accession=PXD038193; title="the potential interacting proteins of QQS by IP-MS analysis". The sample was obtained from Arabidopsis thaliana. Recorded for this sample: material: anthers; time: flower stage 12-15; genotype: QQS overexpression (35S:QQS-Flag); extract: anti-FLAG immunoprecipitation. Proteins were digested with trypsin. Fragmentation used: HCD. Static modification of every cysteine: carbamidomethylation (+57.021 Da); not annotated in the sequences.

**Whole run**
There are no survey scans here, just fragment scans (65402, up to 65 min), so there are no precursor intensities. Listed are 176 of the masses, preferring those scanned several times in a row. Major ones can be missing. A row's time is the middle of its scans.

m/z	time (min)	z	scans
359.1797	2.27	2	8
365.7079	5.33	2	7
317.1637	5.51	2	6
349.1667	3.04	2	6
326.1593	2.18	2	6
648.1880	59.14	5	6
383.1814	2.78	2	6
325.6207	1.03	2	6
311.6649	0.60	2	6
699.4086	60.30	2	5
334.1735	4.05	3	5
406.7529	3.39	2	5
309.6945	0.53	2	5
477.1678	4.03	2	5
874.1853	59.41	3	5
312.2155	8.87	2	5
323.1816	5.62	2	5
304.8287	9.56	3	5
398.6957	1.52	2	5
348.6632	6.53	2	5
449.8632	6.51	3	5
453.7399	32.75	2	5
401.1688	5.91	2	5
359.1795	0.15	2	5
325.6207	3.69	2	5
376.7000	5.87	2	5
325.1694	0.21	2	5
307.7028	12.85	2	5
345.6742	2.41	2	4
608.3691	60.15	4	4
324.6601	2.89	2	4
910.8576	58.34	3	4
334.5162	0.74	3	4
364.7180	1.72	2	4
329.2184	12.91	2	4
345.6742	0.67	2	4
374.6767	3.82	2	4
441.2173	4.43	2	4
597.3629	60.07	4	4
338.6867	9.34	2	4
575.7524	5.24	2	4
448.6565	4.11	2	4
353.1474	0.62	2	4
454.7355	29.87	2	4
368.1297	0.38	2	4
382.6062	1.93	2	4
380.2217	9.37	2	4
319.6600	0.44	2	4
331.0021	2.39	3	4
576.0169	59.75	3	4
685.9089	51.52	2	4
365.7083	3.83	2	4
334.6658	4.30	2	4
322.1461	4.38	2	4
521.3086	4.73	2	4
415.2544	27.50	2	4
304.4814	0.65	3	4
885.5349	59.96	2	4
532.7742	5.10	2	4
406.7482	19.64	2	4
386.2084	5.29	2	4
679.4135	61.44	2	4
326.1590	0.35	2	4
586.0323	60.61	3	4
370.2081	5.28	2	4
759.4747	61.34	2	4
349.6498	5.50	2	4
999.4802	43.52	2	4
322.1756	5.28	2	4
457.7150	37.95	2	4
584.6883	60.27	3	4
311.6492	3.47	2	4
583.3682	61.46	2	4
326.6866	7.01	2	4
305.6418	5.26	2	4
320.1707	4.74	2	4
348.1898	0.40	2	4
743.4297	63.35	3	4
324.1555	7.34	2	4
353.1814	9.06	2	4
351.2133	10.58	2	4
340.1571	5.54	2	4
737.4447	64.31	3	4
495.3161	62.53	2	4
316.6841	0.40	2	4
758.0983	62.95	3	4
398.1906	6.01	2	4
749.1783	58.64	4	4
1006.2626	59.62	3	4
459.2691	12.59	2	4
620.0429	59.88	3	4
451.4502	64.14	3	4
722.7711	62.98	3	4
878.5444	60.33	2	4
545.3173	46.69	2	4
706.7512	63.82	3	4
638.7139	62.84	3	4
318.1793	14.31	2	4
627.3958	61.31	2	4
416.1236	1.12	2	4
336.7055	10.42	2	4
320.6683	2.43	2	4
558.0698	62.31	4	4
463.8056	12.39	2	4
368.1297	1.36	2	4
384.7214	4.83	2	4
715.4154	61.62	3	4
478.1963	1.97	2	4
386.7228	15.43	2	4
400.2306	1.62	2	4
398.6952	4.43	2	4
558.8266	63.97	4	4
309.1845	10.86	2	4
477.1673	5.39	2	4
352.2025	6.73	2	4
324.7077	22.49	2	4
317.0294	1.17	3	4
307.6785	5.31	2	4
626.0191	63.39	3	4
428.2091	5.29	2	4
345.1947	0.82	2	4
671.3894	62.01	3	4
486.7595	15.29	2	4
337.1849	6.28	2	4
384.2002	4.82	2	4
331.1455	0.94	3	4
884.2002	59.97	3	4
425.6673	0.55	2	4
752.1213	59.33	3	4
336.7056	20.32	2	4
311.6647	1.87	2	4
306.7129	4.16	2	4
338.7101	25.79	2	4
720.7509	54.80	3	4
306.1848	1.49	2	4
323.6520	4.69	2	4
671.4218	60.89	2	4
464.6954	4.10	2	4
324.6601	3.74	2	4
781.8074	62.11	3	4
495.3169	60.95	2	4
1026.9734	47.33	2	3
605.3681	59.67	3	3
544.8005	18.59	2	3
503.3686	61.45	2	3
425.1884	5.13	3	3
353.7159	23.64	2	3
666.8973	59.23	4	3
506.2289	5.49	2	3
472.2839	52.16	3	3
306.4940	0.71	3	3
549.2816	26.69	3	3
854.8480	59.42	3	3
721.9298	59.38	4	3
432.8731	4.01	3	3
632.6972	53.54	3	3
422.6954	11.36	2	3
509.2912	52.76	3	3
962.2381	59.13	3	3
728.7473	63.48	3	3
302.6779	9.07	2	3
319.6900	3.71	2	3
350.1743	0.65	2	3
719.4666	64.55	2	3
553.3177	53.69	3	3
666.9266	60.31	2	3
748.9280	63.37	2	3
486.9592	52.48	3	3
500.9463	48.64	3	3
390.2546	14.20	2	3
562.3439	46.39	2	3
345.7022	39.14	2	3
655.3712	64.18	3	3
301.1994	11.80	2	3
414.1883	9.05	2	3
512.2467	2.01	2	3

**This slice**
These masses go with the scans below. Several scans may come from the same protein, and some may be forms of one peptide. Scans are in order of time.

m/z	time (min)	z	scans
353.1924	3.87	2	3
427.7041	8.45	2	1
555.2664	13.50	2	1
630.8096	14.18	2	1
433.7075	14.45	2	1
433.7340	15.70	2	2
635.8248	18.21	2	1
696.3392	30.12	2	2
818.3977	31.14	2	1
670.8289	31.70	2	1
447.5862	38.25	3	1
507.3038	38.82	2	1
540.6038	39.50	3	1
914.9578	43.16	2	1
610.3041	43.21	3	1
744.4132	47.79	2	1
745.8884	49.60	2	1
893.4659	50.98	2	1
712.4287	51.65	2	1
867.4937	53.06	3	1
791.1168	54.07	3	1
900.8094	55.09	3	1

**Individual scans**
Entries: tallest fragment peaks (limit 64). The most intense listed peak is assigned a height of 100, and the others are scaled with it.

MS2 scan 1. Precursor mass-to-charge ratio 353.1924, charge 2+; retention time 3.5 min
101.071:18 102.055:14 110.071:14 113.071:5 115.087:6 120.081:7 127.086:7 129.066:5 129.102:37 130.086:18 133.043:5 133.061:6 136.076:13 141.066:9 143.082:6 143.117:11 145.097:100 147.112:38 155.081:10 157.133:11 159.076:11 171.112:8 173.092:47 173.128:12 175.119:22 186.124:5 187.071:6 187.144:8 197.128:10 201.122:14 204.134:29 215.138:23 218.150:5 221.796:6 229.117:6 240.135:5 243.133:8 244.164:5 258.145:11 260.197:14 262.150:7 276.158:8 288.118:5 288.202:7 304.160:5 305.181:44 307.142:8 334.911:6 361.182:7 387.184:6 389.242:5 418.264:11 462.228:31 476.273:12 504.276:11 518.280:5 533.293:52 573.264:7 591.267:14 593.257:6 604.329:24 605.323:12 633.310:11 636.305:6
Proposed peptides:
* TADITGK, probability 0.99
What each peak is: y1-H2O at 129.102 | y1-NH3 at 130.086 | internal-TG-H2O at 141.066 | a2 at 145.097 | y1 at 147.112 | b2-H2O at 155.081 | internal-TG at 159.076 | b2 at 173.092 | y2-H2O at 186.124 | internal-AD at 187.071 | internal-IT-CO at 187.144 | internal-IT-H2O at 197.128 | y4-NH3^2 at 201.122 | y2 at 204.134 | internal-IT at 215.138 | internal-DI at 229.117 | y5-H2O^2 at 258.145 | b3 at 288.118 | y3 at 305.181 | internal-DITG at 387.184 | y4 at 418.264 | y5 at 533.293 | y6 at 604.329

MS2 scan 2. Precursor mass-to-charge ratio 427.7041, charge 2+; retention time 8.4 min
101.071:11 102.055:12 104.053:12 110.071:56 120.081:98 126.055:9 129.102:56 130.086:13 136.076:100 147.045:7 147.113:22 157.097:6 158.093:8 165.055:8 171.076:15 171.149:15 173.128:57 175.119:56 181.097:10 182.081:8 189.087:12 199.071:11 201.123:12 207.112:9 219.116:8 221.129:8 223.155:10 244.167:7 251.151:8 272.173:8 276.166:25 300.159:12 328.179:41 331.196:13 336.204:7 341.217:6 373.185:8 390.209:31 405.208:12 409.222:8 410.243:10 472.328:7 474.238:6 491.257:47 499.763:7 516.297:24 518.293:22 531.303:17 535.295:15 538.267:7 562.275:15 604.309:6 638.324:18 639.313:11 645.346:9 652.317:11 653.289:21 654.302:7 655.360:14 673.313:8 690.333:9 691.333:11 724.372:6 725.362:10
Proposed peptides:
* ESFTNTR, probability 0.99
What each peak is: a1 at 102.055 | imm(F) at 120.081 | y1-NH3 at 158.093 | y1 at 175.119 | a2 at 189.087 | b2-H2O at 199.071 | y2 at 276.166 | y3-NH3 at 373.185 | y3 at 390.209 | y4 at 491.257 | y5 at 638.324 | y6 at 725.362

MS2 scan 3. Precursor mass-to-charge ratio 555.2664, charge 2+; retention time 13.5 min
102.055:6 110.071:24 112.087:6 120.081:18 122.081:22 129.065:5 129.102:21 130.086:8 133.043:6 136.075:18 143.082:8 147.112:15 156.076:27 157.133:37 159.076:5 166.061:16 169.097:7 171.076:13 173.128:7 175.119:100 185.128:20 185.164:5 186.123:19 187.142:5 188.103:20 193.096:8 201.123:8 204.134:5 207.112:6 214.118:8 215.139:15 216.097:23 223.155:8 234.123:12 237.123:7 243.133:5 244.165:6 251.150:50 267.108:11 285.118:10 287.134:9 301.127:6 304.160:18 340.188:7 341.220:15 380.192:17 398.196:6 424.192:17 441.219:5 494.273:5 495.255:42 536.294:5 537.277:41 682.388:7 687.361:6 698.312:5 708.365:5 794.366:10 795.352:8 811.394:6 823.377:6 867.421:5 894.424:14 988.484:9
Proposed peptides:
* NTGENVPLEH, probability 0.99
What each peak is: imm(E) at 102.055 | imm(H) at 110.071 | y1 at 156.076 | a2 at 188.103 | b2 at 216.097 | y2-H2O at 267.108 | y2 at 285.118 | internal-PLE at 340.188 | y3-H2O at 380.192 | y4 at 495.255 | y6 at 708.365 | y8 at 894.424

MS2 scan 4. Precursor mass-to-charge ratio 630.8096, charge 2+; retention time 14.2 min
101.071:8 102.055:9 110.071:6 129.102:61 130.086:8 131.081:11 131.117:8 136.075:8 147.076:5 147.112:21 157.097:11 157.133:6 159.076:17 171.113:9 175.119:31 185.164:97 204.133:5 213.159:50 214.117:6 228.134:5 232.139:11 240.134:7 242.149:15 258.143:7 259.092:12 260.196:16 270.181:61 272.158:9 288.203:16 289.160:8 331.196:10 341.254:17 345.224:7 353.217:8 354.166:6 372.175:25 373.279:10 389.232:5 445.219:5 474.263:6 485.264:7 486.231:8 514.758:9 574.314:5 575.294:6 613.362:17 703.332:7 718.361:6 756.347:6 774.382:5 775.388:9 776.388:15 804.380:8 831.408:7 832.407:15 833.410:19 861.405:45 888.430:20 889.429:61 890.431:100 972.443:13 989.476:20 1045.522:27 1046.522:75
Proposed peptides:
* SALQGTNDEIGR, probability 0.99
What each peak is: imm(Q) at 101.071 | imm(E) at 102.055 | a2 at 131.081 | b2 at 159.076 | y1 at 175.119 | y2 at 232.139 | b3 at 272.158 | y3 at 345.224 | y4 at 474.263 | y9-H2O^2 at 486.231 | y6 at 703.332 | y7 at 804.380 | y8 at 861.405 | y9-NH3 at 972.443 | y9 at 989.476

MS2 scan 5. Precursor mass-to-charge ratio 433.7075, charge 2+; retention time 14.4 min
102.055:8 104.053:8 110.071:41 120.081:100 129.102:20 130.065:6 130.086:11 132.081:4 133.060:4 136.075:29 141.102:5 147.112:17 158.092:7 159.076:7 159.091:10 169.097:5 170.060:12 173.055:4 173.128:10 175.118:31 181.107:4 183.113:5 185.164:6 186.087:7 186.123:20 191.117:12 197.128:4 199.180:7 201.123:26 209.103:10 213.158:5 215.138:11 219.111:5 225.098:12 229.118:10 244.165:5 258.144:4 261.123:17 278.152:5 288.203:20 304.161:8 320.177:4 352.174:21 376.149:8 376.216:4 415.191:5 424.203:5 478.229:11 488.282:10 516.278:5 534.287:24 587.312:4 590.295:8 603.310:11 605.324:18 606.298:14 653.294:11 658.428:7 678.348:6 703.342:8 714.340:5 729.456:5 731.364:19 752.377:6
Proposed peptides:
* NVPYDMK, probability 0.75
What each peak is: imm(M) at 104.053 | y1-H2O at 129.102 | y1-NH3 at 130.086 | imm(Y) at 136.075 | y1 at 147.112 | a2 at 186.123 | y2-NH3 at 261.123 | y2 at 278.152 | y3-NH3 at 376.149 | y5 at 653.294 | y6 at 752.377

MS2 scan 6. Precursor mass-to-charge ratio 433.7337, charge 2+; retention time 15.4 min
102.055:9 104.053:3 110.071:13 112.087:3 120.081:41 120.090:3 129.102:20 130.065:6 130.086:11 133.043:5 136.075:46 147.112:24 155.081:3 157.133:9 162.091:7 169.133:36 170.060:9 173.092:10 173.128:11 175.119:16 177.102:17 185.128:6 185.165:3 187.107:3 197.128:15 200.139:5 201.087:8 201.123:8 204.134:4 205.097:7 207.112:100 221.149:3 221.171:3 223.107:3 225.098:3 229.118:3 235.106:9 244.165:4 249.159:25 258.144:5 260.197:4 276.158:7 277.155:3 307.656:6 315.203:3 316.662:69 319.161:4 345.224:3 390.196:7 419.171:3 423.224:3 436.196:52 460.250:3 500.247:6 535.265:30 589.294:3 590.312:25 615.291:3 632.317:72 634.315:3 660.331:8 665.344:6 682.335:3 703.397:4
Proposed peptides:
* YISLNEK, probability 0.80
What each peak is: imm(E) at 102.055 | y1-H2O at 129.102 | y1-NH3 at 130.086 | imm(Y) at 136.075 | y1 at 147.112 | a2 at 249.159 | y2-H2O at 258.144 | y2 at 276.158 | b2 at 277.155 | y3 at 390.196 | y5 at 590.312 | y6 at 703.397

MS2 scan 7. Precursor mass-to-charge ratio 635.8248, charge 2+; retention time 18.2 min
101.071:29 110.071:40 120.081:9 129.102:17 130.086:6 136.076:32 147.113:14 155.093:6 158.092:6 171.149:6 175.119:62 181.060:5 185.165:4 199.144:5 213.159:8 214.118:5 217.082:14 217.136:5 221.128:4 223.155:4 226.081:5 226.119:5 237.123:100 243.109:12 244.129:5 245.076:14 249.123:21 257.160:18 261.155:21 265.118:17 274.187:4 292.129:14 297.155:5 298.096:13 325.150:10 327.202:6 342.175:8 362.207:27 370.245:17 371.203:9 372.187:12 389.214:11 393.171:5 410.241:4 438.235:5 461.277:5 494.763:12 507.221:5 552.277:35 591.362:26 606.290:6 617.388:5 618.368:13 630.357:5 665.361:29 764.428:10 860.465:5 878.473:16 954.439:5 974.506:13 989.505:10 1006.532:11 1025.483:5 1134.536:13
Proposed peptides:
* TYQNVIYQNK, probability 0.99
What each peak is: imm(Q) at 101.071 | y1-H2O at 129.102 | y1-NH3 at 130.086 | imm(Y) at 136.076 | y1 at 147.113 | a2 at 237.123 | y2-NH3 at 244.129 | y2 at 261.155 | b2 at 265.118 | internal-NVI at 327.202 | internal-QNV at 342.175 | y3-H2O at 371.203 | y3-NH3 at 372.187 | y3 at 389.214 | b4 at 507.221 | y4 at 552.277 | b5 at 606.290 | y5 at 665.361 | y6 at 764.428 | y7 at 878.473 | y8-NH3 at 989.505 | y8 at 1006.532
Apparently also in the isolation window: HCNMVLENVR (2+), giving y1 at 175.119 | y2 at 274.187 | b2 at 298.096 | y5 at 630.357 | y7 at 860.465 | y8 at 974.506 | y9 at 1134.536

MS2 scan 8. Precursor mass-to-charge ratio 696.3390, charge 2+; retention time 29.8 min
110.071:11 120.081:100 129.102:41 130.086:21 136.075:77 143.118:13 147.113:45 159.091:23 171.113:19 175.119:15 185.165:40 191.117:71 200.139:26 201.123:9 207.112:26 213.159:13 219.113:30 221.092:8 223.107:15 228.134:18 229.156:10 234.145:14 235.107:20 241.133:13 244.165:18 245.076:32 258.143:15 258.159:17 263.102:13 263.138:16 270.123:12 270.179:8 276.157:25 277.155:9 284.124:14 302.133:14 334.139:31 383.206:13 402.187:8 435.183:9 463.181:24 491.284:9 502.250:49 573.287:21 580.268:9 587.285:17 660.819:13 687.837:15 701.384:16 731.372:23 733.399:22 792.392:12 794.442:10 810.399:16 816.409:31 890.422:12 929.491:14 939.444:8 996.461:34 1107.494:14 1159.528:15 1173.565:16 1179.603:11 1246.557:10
Proposed peptides:
* AFDEIDKAPEEK, probability 0.99
What each peak is: imm(F) at 120.081 | y1-H2O at 129.102 | y1-NH3 at 130.086 | y1 at 147.113 | a2 at 191.117 | internal-KA at 200.139 | b2 at 219.113 | internal-FD-CO at 235.107 | internal-DE at 245.076 | y2-H2O at 258.143 | internal-FD at 263.102 | y2 at 276.157 | b3 at 334.139 | b4 at 463.181 | y4 at 502.250 | y5 at 573.287 | y10^2 at 587.285 | y11^2 at 660.819 | y6 at 701.384 | y7 at 816.409 | b8 at 890.422 | y8 at 929.491 | y10 at 1173.565

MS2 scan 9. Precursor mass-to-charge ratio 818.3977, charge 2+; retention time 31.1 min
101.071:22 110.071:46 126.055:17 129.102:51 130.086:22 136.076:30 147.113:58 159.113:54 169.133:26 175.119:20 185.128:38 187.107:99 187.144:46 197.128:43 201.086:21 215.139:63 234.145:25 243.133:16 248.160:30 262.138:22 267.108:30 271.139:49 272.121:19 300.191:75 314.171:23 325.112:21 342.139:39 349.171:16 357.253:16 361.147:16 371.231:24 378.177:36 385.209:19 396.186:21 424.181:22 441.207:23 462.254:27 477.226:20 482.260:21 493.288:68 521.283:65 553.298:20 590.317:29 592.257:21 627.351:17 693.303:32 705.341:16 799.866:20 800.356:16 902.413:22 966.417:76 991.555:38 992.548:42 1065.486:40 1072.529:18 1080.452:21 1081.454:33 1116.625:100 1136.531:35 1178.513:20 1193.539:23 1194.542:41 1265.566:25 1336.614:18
Proposed peptides:
* SVLAEAVNM[Oxidation]DGASLDK, probability 0.99
What each peak is: y1-H2O at 129.102 | y1-NH3 at 130.086 | y1 at 147.113 | a2 at 159.113 | b2 at 187.107 | y2 at 262.138 | b3 at 300.191 | internal-LAE at 314.171 | b4 at 371.231 | internal-LAEA at 385.209 | y4 at 462.254 | b5-H2O at 482.260 | b6-H2O at 553.298 | y6 at 590.317 | y7 at 705.341 | y9 at 966.417 | y10 at 1065.486 | y11-CH4SO at 1072.529 | y11 at 1136.531 | y12 at 1265.566 | y13 at 1336.614

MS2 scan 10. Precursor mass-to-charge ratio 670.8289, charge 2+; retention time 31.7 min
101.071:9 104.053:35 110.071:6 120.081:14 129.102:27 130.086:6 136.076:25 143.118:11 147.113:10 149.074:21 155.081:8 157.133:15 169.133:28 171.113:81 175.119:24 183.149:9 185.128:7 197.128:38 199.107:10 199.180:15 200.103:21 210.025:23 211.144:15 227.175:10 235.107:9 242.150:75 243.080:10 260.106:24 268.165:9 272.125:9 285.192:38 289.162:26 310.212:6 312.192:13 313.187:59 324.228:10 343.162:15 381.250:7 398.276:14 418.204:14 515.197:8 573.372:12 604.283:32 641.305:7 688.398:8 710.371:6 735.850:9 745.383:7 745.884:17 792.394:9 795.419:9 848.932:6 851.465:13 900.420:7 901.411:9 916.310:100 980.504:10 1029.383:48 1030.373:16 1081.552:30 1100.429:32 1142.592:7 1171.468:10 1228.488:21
Proposed peptides:
* MQTEYDALITR, probability 0.99
What each peak is: imm(Q) at 101.071 | imm(M) at 104.053 | imm(Y) at 136.076 | y1 at 175.119 | b2-NH3 at 243.080 | b2 at 260.106 | y5 at 573.372 | y6 at 688.398 | y7 at 851.465 | y8 at 980.504 | y9 at 1081.552

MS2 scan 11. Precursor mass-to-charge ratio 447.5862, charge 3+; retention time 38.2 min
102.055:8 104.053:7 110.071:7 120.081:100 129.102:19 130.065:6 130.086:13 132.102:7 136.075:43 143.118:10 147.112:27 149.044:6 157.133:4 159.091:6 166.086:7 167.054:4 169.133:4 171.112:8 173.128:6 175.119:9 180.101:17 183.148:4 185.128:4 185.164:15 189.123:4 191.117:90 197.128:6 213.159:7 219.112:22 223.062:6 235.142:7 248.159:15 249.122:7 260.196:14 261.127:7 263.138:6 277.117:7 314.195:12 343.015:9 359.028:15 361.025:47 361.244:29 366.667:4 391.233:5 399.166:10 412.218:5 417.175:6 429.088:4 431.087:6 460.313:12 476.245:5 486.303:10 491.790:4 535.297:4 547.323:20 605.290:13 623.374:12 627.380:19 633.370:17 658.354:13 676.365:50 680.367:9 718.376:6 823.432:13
Proposed peptides:
* KFEAEIYVLTK, probability 0.99
What each peak is: imm(E) at 102.055 | imm(F) at 120.081 | y1-H2O at 129.102 | y1-NH3 at 130.086 | imm(Y) at 136.075 | y1 at 147.112 | y2 at 248.159 | y3 at 361.244 | y4 at 460.313 | b4 at 476.245 | b5 at 605.290 | y5 at 623.374 | b6 at 718.376

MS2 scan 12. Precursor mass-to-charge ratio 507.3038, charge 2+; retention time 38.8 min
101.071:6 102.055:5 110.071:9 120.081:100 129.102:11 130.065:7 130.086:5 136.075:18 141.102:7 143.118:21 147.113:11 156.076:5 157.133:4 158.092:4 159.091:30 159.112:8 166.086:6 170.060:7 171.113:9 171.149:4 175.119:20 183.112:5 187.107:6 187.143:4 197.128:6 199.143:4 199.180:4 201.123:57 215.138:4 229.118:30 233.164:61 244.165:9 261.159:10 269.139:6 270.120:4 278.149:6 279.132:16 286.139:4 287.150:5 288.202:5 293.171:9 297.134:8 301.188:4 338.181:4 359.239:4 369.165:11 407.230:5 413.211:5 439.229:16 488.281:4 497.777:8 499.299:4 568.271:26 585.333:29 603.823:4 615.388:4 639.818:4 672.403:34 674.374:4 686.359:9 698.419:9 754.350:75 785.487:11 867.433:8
Proposed peptides:
* DLIGAVNAIK, probability 0.70
What each peak is: y1-H2O at 129.102 | y1-NH3 at 130.086 | y1 at 147.113 | a2 at 201.123 | b2 at 229.118 | y6 at 615.388 | y7 at 672.403 | y8 at 785.487

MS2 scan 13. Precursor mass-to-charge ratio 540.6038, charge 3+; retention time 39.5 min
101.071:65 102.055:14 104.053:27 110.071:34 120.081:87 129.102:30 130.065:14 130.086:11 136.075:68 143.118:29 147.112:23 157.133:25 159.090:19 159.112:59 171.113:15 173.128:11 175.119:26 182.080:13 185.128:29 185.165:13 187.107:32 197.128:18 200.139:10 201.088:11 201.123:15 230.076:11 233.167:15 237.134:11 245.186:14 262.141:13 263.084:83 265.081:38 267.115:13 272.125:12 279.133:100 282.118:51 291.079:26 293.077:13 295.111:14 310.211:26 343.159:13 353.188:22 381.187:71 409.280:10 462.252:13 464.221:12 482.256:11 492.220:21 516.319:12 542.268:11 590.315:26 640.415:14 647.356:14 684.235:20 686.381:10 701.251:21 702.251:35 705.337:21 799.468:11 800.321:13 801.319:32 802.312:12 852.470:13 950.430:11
Against scan 9, this peptide measures about 15.99 Da lighter. Shared peaks include that scan's b2, y1, y2, y4, y6 and y7. Moved by the same mass: scan 9's y9 to 950.430.
Proposed peptides:
* SVLAEAVNMDGASLDK, probability 0.90
What each peak is: imm(E) at 102.055 | imm(M) at 104.053 | y1-H2O at 129.102 | y1-NH3 at 130.086 | y1 at 147.112 | a2 at 159.112 | b2 at 187.107 | y2 at 262.141 | y4 at 462.252 | b5-H2O at 482.256 | y6 at 590.315 | y7 at 705.337 | y9 at 950.430

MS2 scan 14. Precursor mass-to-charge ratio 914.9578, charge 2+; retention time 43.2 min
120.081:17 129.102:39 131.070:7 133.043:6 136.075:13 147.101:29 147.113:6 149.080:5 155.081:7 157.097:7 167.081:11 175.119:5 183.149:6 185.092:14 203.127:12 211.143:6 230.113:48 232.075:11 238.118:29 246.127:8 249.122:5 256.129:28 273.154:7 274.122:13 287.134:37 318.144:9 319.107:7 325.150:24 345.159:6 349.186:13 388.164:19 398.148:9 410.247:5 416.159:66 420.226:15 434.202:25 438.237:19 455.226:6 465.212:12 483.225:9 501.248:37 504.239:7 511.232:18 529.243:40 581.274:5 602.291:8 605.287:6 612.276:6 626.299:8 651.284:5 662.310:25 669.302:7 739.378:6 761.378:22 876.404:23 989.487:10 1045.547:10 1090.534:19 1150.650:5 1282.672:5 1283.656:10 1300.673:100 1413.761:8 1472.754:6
Proposed peptides:
* PSACLPITIDVGTNNEK, probability 0.99
What each peak is: y1-H2O at 129.102 | imm(C(cam)) at 133.043 | y1 at 147.113 | a2 at 157.097 | b2-H2O at 167.081 | internal-LP-CO at 183.149 | b2 at 185.092 | internal-LP at 211.143 | internal-AC at 232.075 | b3-H2O at 238.118 | internal-CL-CO at 246.127 | b3 at 256.129 | internal-CL at 274.122 | internal-SAC at 319.107 | internal-ACL at 345.159 | a4 at 388.164 | b4-H2O at 398.148 | b4 at 416.159 | a5 at 501.248 | y4 at 504.239 | b5-H2O at 511.232 | b5 at 529.243 | y5 at 605.287 | b6 at 626.299 | y6 at 662.310 | b7 at 739.378 | y7 at 761.378 | y8 at 876.404 | y9 at 989.487 | y10 at 1090.534 | y12-H2O at 1282.672 | y12-NH3 at 1283.656 | y12 at 1300.673 | y13 at 1413.761

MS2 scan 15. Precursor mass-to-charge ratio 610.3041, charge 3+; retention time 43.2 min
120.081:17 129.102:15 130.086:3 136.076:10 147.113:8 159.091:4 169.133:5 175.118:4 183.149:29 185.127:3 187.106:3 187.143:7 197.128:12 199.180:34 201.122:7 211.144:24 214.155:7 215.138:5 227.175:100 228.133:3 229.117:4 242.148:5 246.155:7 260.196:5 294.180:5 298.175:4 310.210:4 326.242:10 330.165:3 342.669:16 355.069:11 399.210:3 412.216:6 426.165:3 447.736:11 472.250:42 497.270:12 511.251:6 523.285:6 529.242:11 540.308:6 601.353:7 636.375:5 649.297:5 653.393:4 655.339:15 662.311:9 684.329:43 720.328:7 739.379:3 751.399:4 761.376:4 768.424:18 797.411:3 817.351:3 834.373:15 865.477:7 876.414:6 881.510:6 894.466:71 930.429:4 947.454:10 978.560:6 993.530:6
The same neutral mass as scan 14, at another charge and at about the same time. Recurring here: that scan's b5, b7, y1, y6 and y7.
Proposed peptides:
* PSACLPITIDVGTNNEK, probability 0.75
What each peak is: y1-H2O at 129.102 | y1-NH3 at 130.086 | y1 at 147.113 | a3 at 228.133 | b5 at 529.242 | y6 at 662.311 | b7 at 739.379 | y7 at 761.376

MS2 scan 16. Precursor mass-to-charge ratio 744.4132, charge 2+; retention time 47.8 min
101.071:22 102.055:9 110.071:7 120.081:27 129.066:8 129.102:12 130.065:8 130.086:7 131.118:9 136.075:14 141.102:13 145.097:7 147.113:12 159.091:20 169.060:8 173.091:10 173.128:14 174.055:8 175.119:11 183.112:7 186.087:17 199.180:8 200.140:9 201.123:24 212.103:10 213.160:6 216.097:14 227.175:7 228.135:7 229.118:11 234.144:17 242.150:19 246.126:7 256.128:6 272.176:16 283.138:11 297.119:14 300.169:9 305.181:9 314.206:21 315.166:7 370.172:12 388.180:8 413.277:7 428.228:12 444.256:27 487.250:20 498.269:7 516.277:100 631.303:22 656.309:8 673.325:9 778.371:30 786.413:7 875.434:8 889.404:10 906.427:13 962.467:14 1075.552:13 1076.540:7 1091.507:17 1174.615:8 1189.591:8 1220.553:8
Proposed peptides:
* SLIVLSHYLETGR, probability 0.99
What each peak is: imm(E) at 102.055 | imm(H) at 110.071 | imm(Y) at 136.075 | a2 at 173.128 | y1 at 175.119 | b2-H2O at 183.112 | b2 at 201.123 | b3 at 314.206 | b4 at 413.277 | y7 at 875.434 | y8 at 962.467 | y9 at 1075.552 | y10 at 1174.615

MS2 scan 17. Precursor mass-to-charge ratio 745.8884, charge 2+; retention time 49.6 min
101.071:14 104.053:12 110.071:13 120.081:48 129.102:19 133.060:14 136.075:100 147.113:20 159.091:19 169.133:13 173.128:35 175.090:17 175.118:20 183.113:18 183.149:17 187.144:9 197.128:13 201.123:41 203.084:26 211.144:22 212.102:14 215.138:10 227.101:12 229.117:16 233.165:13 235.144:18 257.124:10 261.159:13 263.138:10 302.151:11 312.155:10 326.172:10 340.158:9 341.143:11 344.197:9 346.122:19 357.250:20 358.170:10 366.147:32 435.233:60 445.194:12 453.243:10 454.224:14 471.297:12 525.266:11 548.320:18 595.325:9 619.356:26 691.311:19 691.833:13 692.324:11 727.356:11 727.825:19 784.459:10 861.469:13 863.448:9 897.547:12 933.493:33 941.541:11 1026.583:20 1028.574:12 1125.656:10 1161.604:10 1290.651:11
Proposed peptides:
* VTEDLWQALPYR, probability 0.99
What each peak is: imm(Q) at 101.071 | imm(Y) at 136.075 | imm(W) at 159.091 | a2 at 173.128 | y1 at 175.118 | b2-H2O at 183.113 | b2 at 201.123 | b3-H2O at 312.155 | internal-TED at 346.122 | y3 at 435.233 | b4 at 445.194 | y4 at 548.320 | y5 at 619.356 | y7 at 933.493 | y9 at 1161.604 | y10 at 1290.651

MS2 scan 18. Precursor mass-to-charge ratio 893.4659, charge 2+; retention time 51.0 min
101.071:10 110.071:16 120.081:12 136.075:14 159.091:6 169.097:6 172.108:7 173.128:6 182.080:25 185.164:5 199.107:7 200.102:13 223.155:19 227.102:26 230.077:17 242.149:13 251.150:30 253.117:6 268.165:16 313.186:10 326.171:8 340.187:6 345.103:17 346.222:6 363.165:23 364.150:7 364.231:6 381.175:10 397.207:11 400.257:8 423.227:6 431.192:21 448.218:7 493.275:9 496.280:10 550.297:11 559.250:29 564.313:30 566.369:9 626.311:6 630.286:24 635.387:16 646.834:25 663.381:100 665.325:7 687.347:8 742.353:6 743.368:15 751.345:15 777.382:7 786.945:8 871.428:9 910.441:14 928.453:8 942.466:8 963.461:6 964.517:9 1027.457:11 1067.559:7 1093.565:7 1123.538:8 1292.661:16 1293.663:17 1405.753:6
Proposed peptides:
* HILEAVPGFEQAIQAY, probability 0.99
What each peak is: imm(Q) at 101.071 | imm(H) at 110.071 | imm(F) at 120.081 | imm(Y) at 136.075 | internal-QA-CO at 172.108 | y1 at 182.080 | internal-QA at 200.102 | a2 at 223.155 | internal-IQ at 242.149 | b2 at 251.150 | y2 at 253.117 | internal-AVP at 268.165 | internal-QAI at 313.186 | b3-H2O at 346.222 | y3-H2O at 363.165 | y3-NH3 at 364.150 | b3 at 364.231 | y3 at 381.175 | internal-EAVP at 397.207 | internal-PGFE at 431.192 | b4 at 493.275 | internal-PGFEQ at 559.250 | b5 at 564.313 | internal-PGFEQA at 630.286 | a6 at 635.387 | b12^2 at 646.834 | b6 at 663.381 | b9 at 964.517 | b10 at 1093.565 | y10 at 1123.538 | b12 at 1292.661 | b12+i at 1293.663 | b13 at 1405.753

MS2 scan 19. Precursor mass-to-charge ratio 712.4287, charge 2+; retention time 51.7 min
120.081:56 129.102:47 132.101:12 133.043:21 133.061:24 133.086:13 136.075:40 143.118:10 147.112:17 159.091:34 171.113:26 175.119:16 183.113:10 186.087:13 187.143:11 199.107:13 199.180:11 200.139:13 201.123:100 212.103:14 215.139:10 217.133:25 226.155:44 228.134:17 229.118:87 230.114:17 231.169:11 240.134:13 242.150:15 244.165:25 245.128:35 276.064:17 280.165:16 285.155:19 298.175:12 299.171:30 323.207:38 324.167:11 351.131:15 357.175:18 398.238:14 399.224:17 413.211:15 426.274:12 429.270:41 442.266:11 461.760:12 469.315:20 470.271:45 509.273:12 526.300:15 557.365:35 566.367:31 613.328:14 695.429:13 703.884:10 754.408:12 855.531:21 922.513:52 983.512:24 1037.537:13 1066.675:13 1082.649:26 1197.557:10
Proposed peptides:
* DLIGAVNAIKPTVL, probability 0.99
What each peak is: y1 at 132.101 | a2 at 201.123 | internal-GAV at 228.134 | b2 at 229.118 | y2 at 231.169 | internal-IGA at 242.150 | internal-PTV-H2O at 280.165 | internal-AVN at 285.155 | internal-PTV at 298.175 | internal-NAI at 299.171 | internal-VNAI at 398.238 | b4 at 399.224 | internal-KPTV at 426.274 | y4 at 429.270 | y5 at 557.365 | b8 at 754.408 | y8 at 855.531 | y11 at 1082.649

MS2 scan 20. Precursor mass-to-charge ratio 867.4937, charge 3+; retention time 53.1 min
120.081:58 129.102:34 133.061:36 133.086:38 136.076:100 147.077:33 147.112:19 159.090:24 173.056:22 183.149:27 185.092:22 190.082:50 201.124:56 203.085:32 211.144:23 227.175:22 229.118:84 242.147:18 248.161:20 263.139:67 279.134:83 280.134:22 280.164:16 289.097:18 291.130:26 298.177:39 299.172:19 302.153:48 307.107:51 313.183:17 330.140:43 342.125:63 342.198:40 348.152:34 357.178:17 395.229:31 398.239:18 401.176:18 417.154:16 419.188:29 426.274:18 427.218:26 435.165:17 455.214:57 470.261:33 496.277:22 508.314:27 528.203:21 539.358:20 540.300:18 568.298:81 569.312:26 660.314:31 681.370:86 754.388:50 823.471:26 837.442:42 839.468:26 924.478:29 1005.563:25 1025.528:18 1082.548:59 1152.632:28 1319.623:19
Proposed peptides:
* DLIGAVNAIKPTVLIGTSGVGQTFTK, probability 0.90
What each peak is: imm(F) at 120.081 | y1-H2O at 129.102 | y1 at 147.112 | a2 at 201.124 | b2 at 229.118 | y2 at 248.161 | internal-PTV-H2O at 280.164 | internal-PTV at 298.177 | internal-NAI at 299.172 | y3 at 395.229 | internal-VNAI at 398.239 | internal-KPTV at 426.274 | b5 at 470.261 | y4 at 496.277 | y8 at 837.442 | y9 at 924.478 | y10 at 1025.528 | y11 at 1082.548

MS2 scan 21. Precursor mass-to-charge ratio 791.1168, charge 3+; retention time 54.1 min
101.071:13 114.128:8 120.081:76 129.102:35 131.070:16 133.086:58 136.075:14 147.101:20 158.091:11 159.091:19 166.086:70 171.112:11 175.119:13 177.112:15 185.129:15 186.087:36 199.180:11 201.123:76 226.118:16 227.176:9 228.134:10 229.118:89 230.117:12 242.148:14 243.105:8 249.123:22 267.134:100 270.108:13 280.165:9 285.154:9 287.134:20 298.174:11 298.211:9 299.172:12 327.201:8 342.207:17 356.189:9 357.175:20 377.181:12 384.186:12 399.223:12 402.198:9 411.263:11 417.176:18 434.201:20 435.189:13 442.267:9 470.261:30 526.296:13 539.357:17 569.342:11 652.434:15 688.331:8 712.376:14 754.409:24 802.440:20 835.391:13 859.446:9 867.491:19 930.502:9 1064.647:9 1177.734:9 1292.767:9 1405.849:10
Against scan 19, the neutral mass is about 947.49 Da heavier. Shared peaks include that scan's b2, b4 and b8.
Proposed peptides:
* DLIGAVNAIKPTVLIGTSGVGQTF, probability 0.90
What each peak is: imm(Q) at 101.071 | imm(F) at 120.081 | internal-NA-CO at 158.091 | y1 at 166.086 | internal-IG at 171.112 | internal-AI at 185.129 | internal-NA at 186.087 | internal-LI-CO at 199.180 | a2 at 201.123 | internal-LI at 227.176 | internal-GAV at 228.134 | b2 at 229.118 | internal-IGA at 242.148 | y2-H2O at 249.123 | y2 at 267.134 | internal-PTV-H2O at 280.165 | internal-AVN at 285.154 | internal-GQT at 287.134 | internal-PTV at 298.174 | internal-NAI at 299.172 | internal-KPT at 327.201 | y3-H2O at 377.181 | b4 at 399.223 | internal-PTVL at 411.263 | y4-H2O at 434.201 | y4-NH3 at 435.189 | a5 at 442.267 | b5 at 470.261 | b8 at 754.409 | y9-H2O at 835.391 | b9 at 867.491 | b13 at 1292.767 | b14 at 1405.849

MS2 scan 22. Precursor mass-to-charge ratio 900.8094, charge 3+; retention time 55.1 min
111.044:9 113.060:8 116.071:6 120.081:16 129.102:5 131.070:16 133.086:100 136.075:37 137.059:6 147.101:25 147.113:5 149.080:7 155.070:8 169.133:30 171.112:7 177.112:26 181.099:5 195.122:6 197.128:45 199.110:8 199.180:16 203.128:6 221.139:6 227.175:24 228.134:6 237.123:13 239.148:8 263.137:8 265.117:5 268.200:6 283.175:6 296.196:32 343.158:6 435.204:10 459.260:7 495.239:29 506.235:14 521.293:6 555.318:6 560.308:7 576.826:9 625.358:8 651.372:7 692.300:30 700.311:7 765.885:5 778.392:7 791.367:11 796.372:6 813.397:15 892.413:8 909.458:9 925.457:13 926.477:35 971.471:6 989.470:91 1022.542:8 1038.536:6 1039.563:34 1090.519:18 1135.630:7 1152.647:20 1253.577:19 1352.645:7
Proposed peptides:
* LLIDNVEELLPVVYTPTVGEACQK, probability 0.99
What each peak is: y1-H2O at 129.102 | imm(Y) at 136.075 | y1 at 147.113 | internal-PV-CO at 169.133 | internal-PV at 197.128 | a2 at 199.180 | b2 at 227.175 | internal-YT-CO at 237.123 | internal-VY at 263.137 | internal-YT at 265.117 | internal-PVV at 296.196 | internal-IDN at 343.158 | y3 at 435.204 | internal-PVVY at 459.260 | y9^2 at 495.239 | y4 at 506.235 | internal-PVVYT at 560.308 | b6-NH3 at 651.372 | y6 at 692.300 | y14-H2O^2 at 765.885 | y7 at 791.367 | y8 at 892.413 | b8-NH3 at 909.458 | b8 at 926.477 | y9 at 989.470 | b9-NH3 at 1022.542 | b9 at 1039.563 | y10 at 1090.519 | b10-NH3 at 1135.630 | b10 at 1152.647 | y11 at 1253.577 | y12 at 1352.645

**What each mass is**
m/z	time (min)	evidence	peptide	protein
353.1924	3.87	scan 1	TADITGK	TUFA
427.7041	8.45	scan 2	ESFTNTR	Valyl-tRNA synthetase (A0A7G2F850)
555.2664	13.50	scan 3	NTGENVPLEH	TIF3K1
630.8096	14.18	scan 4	SALQGTNDEIGR	TUFA
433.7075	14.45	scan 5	NVPYDMK (uncertain)	Valyl-tRNA synthetase (A0A7G2F850), if the peptide is right
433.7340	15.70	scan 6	YISLNEK (uncertain)	NADP-ME2, if the peptide is right
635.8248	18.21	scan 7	TYQNVIYQNK	PRMT11
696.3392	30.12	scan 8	AFDEIDKAPEEK	TUFA
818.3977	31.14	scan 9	SVLAEAVNM[Oxidation]DGASLDK	TIF3K1
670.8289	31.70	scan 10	MQTEYDALITR	Valyl-tRNA synthetase (A0A7G2F850)
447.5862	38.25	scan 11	KFEAEIYVLTK	TUFA
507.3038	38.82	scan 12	DLIGAVNAIK (uncertain)	NADP-ME2, if the peptide is right
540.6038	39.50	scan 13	SVLAEAVNMDGASLDK	TIF3K1
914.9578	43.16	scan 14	PSACLPITIDVGTNNEK	NADP-ME2 (or a close relative)
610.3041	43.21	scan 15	PSACLPITIDVGTNNEK (uncertain)	NADP-ME2 (or a close relative), if the peptide is right
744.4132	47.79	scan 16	SLIVLSHYLETGR	TIF3K1
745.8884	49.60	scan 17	VTEDLWQALPYR	Valyl-tRNA synthetase (A0A7G2F850)
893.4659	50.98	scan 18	HILEAVPGFEQAIQAY	TIF3K1
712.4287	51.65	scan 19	DLIGAVNAIKPTVL	NADP-ME2
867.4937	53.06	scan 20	DLIGAVNAIKPTVLIGTSGVGQTFTK	NADP-ME2
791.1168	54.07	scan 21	DLIGAVNAIKPTVLIGTSGVGQTF	NADP-ME2
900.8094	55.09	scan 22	LLIDNVEELLPVVYTPTVGEACQK	NADP-ME2 (or a close relative)

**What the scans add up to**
- Scans 1, 4, 8 and 11: 4 peptides of Elongation factor Tu, mitochondrial (TUFA, Q9ZT91). These scans cover residues 101-112, 232-243, 364-374 and 395-401 of its 454 residues.
- Scans 2, 10 and 17: 3 peptides of Valyl-tRNA synthetase (AT9943_LOCUS19329, A0A7G2F850). These scans cover residues 751-757, 1563-1574 and 1703-1713 of its 2462 residues. Scan 5 may belong here too.
- Scans 3, 9, 13, 16 and 18: 4 peptides of Eukaryotic translation initiation factor 3 subunit K (TIF3K1, Q9SZA3). These scans cover residues 103-115, 128-143, 158-173 and 208-217 of its 226 residues.
- Scans 14, 19, 20, 21 and 22: 5 peptides of NADP-dependent malic enzyme 2 (NADP-ME2, Q9LYG3). These scans cover residues 123-146, 219-235 and 399-424 of its 588 residues. 2 of the peptides could also come from a close relative. Scans 6, 12 and 15 may belong here too.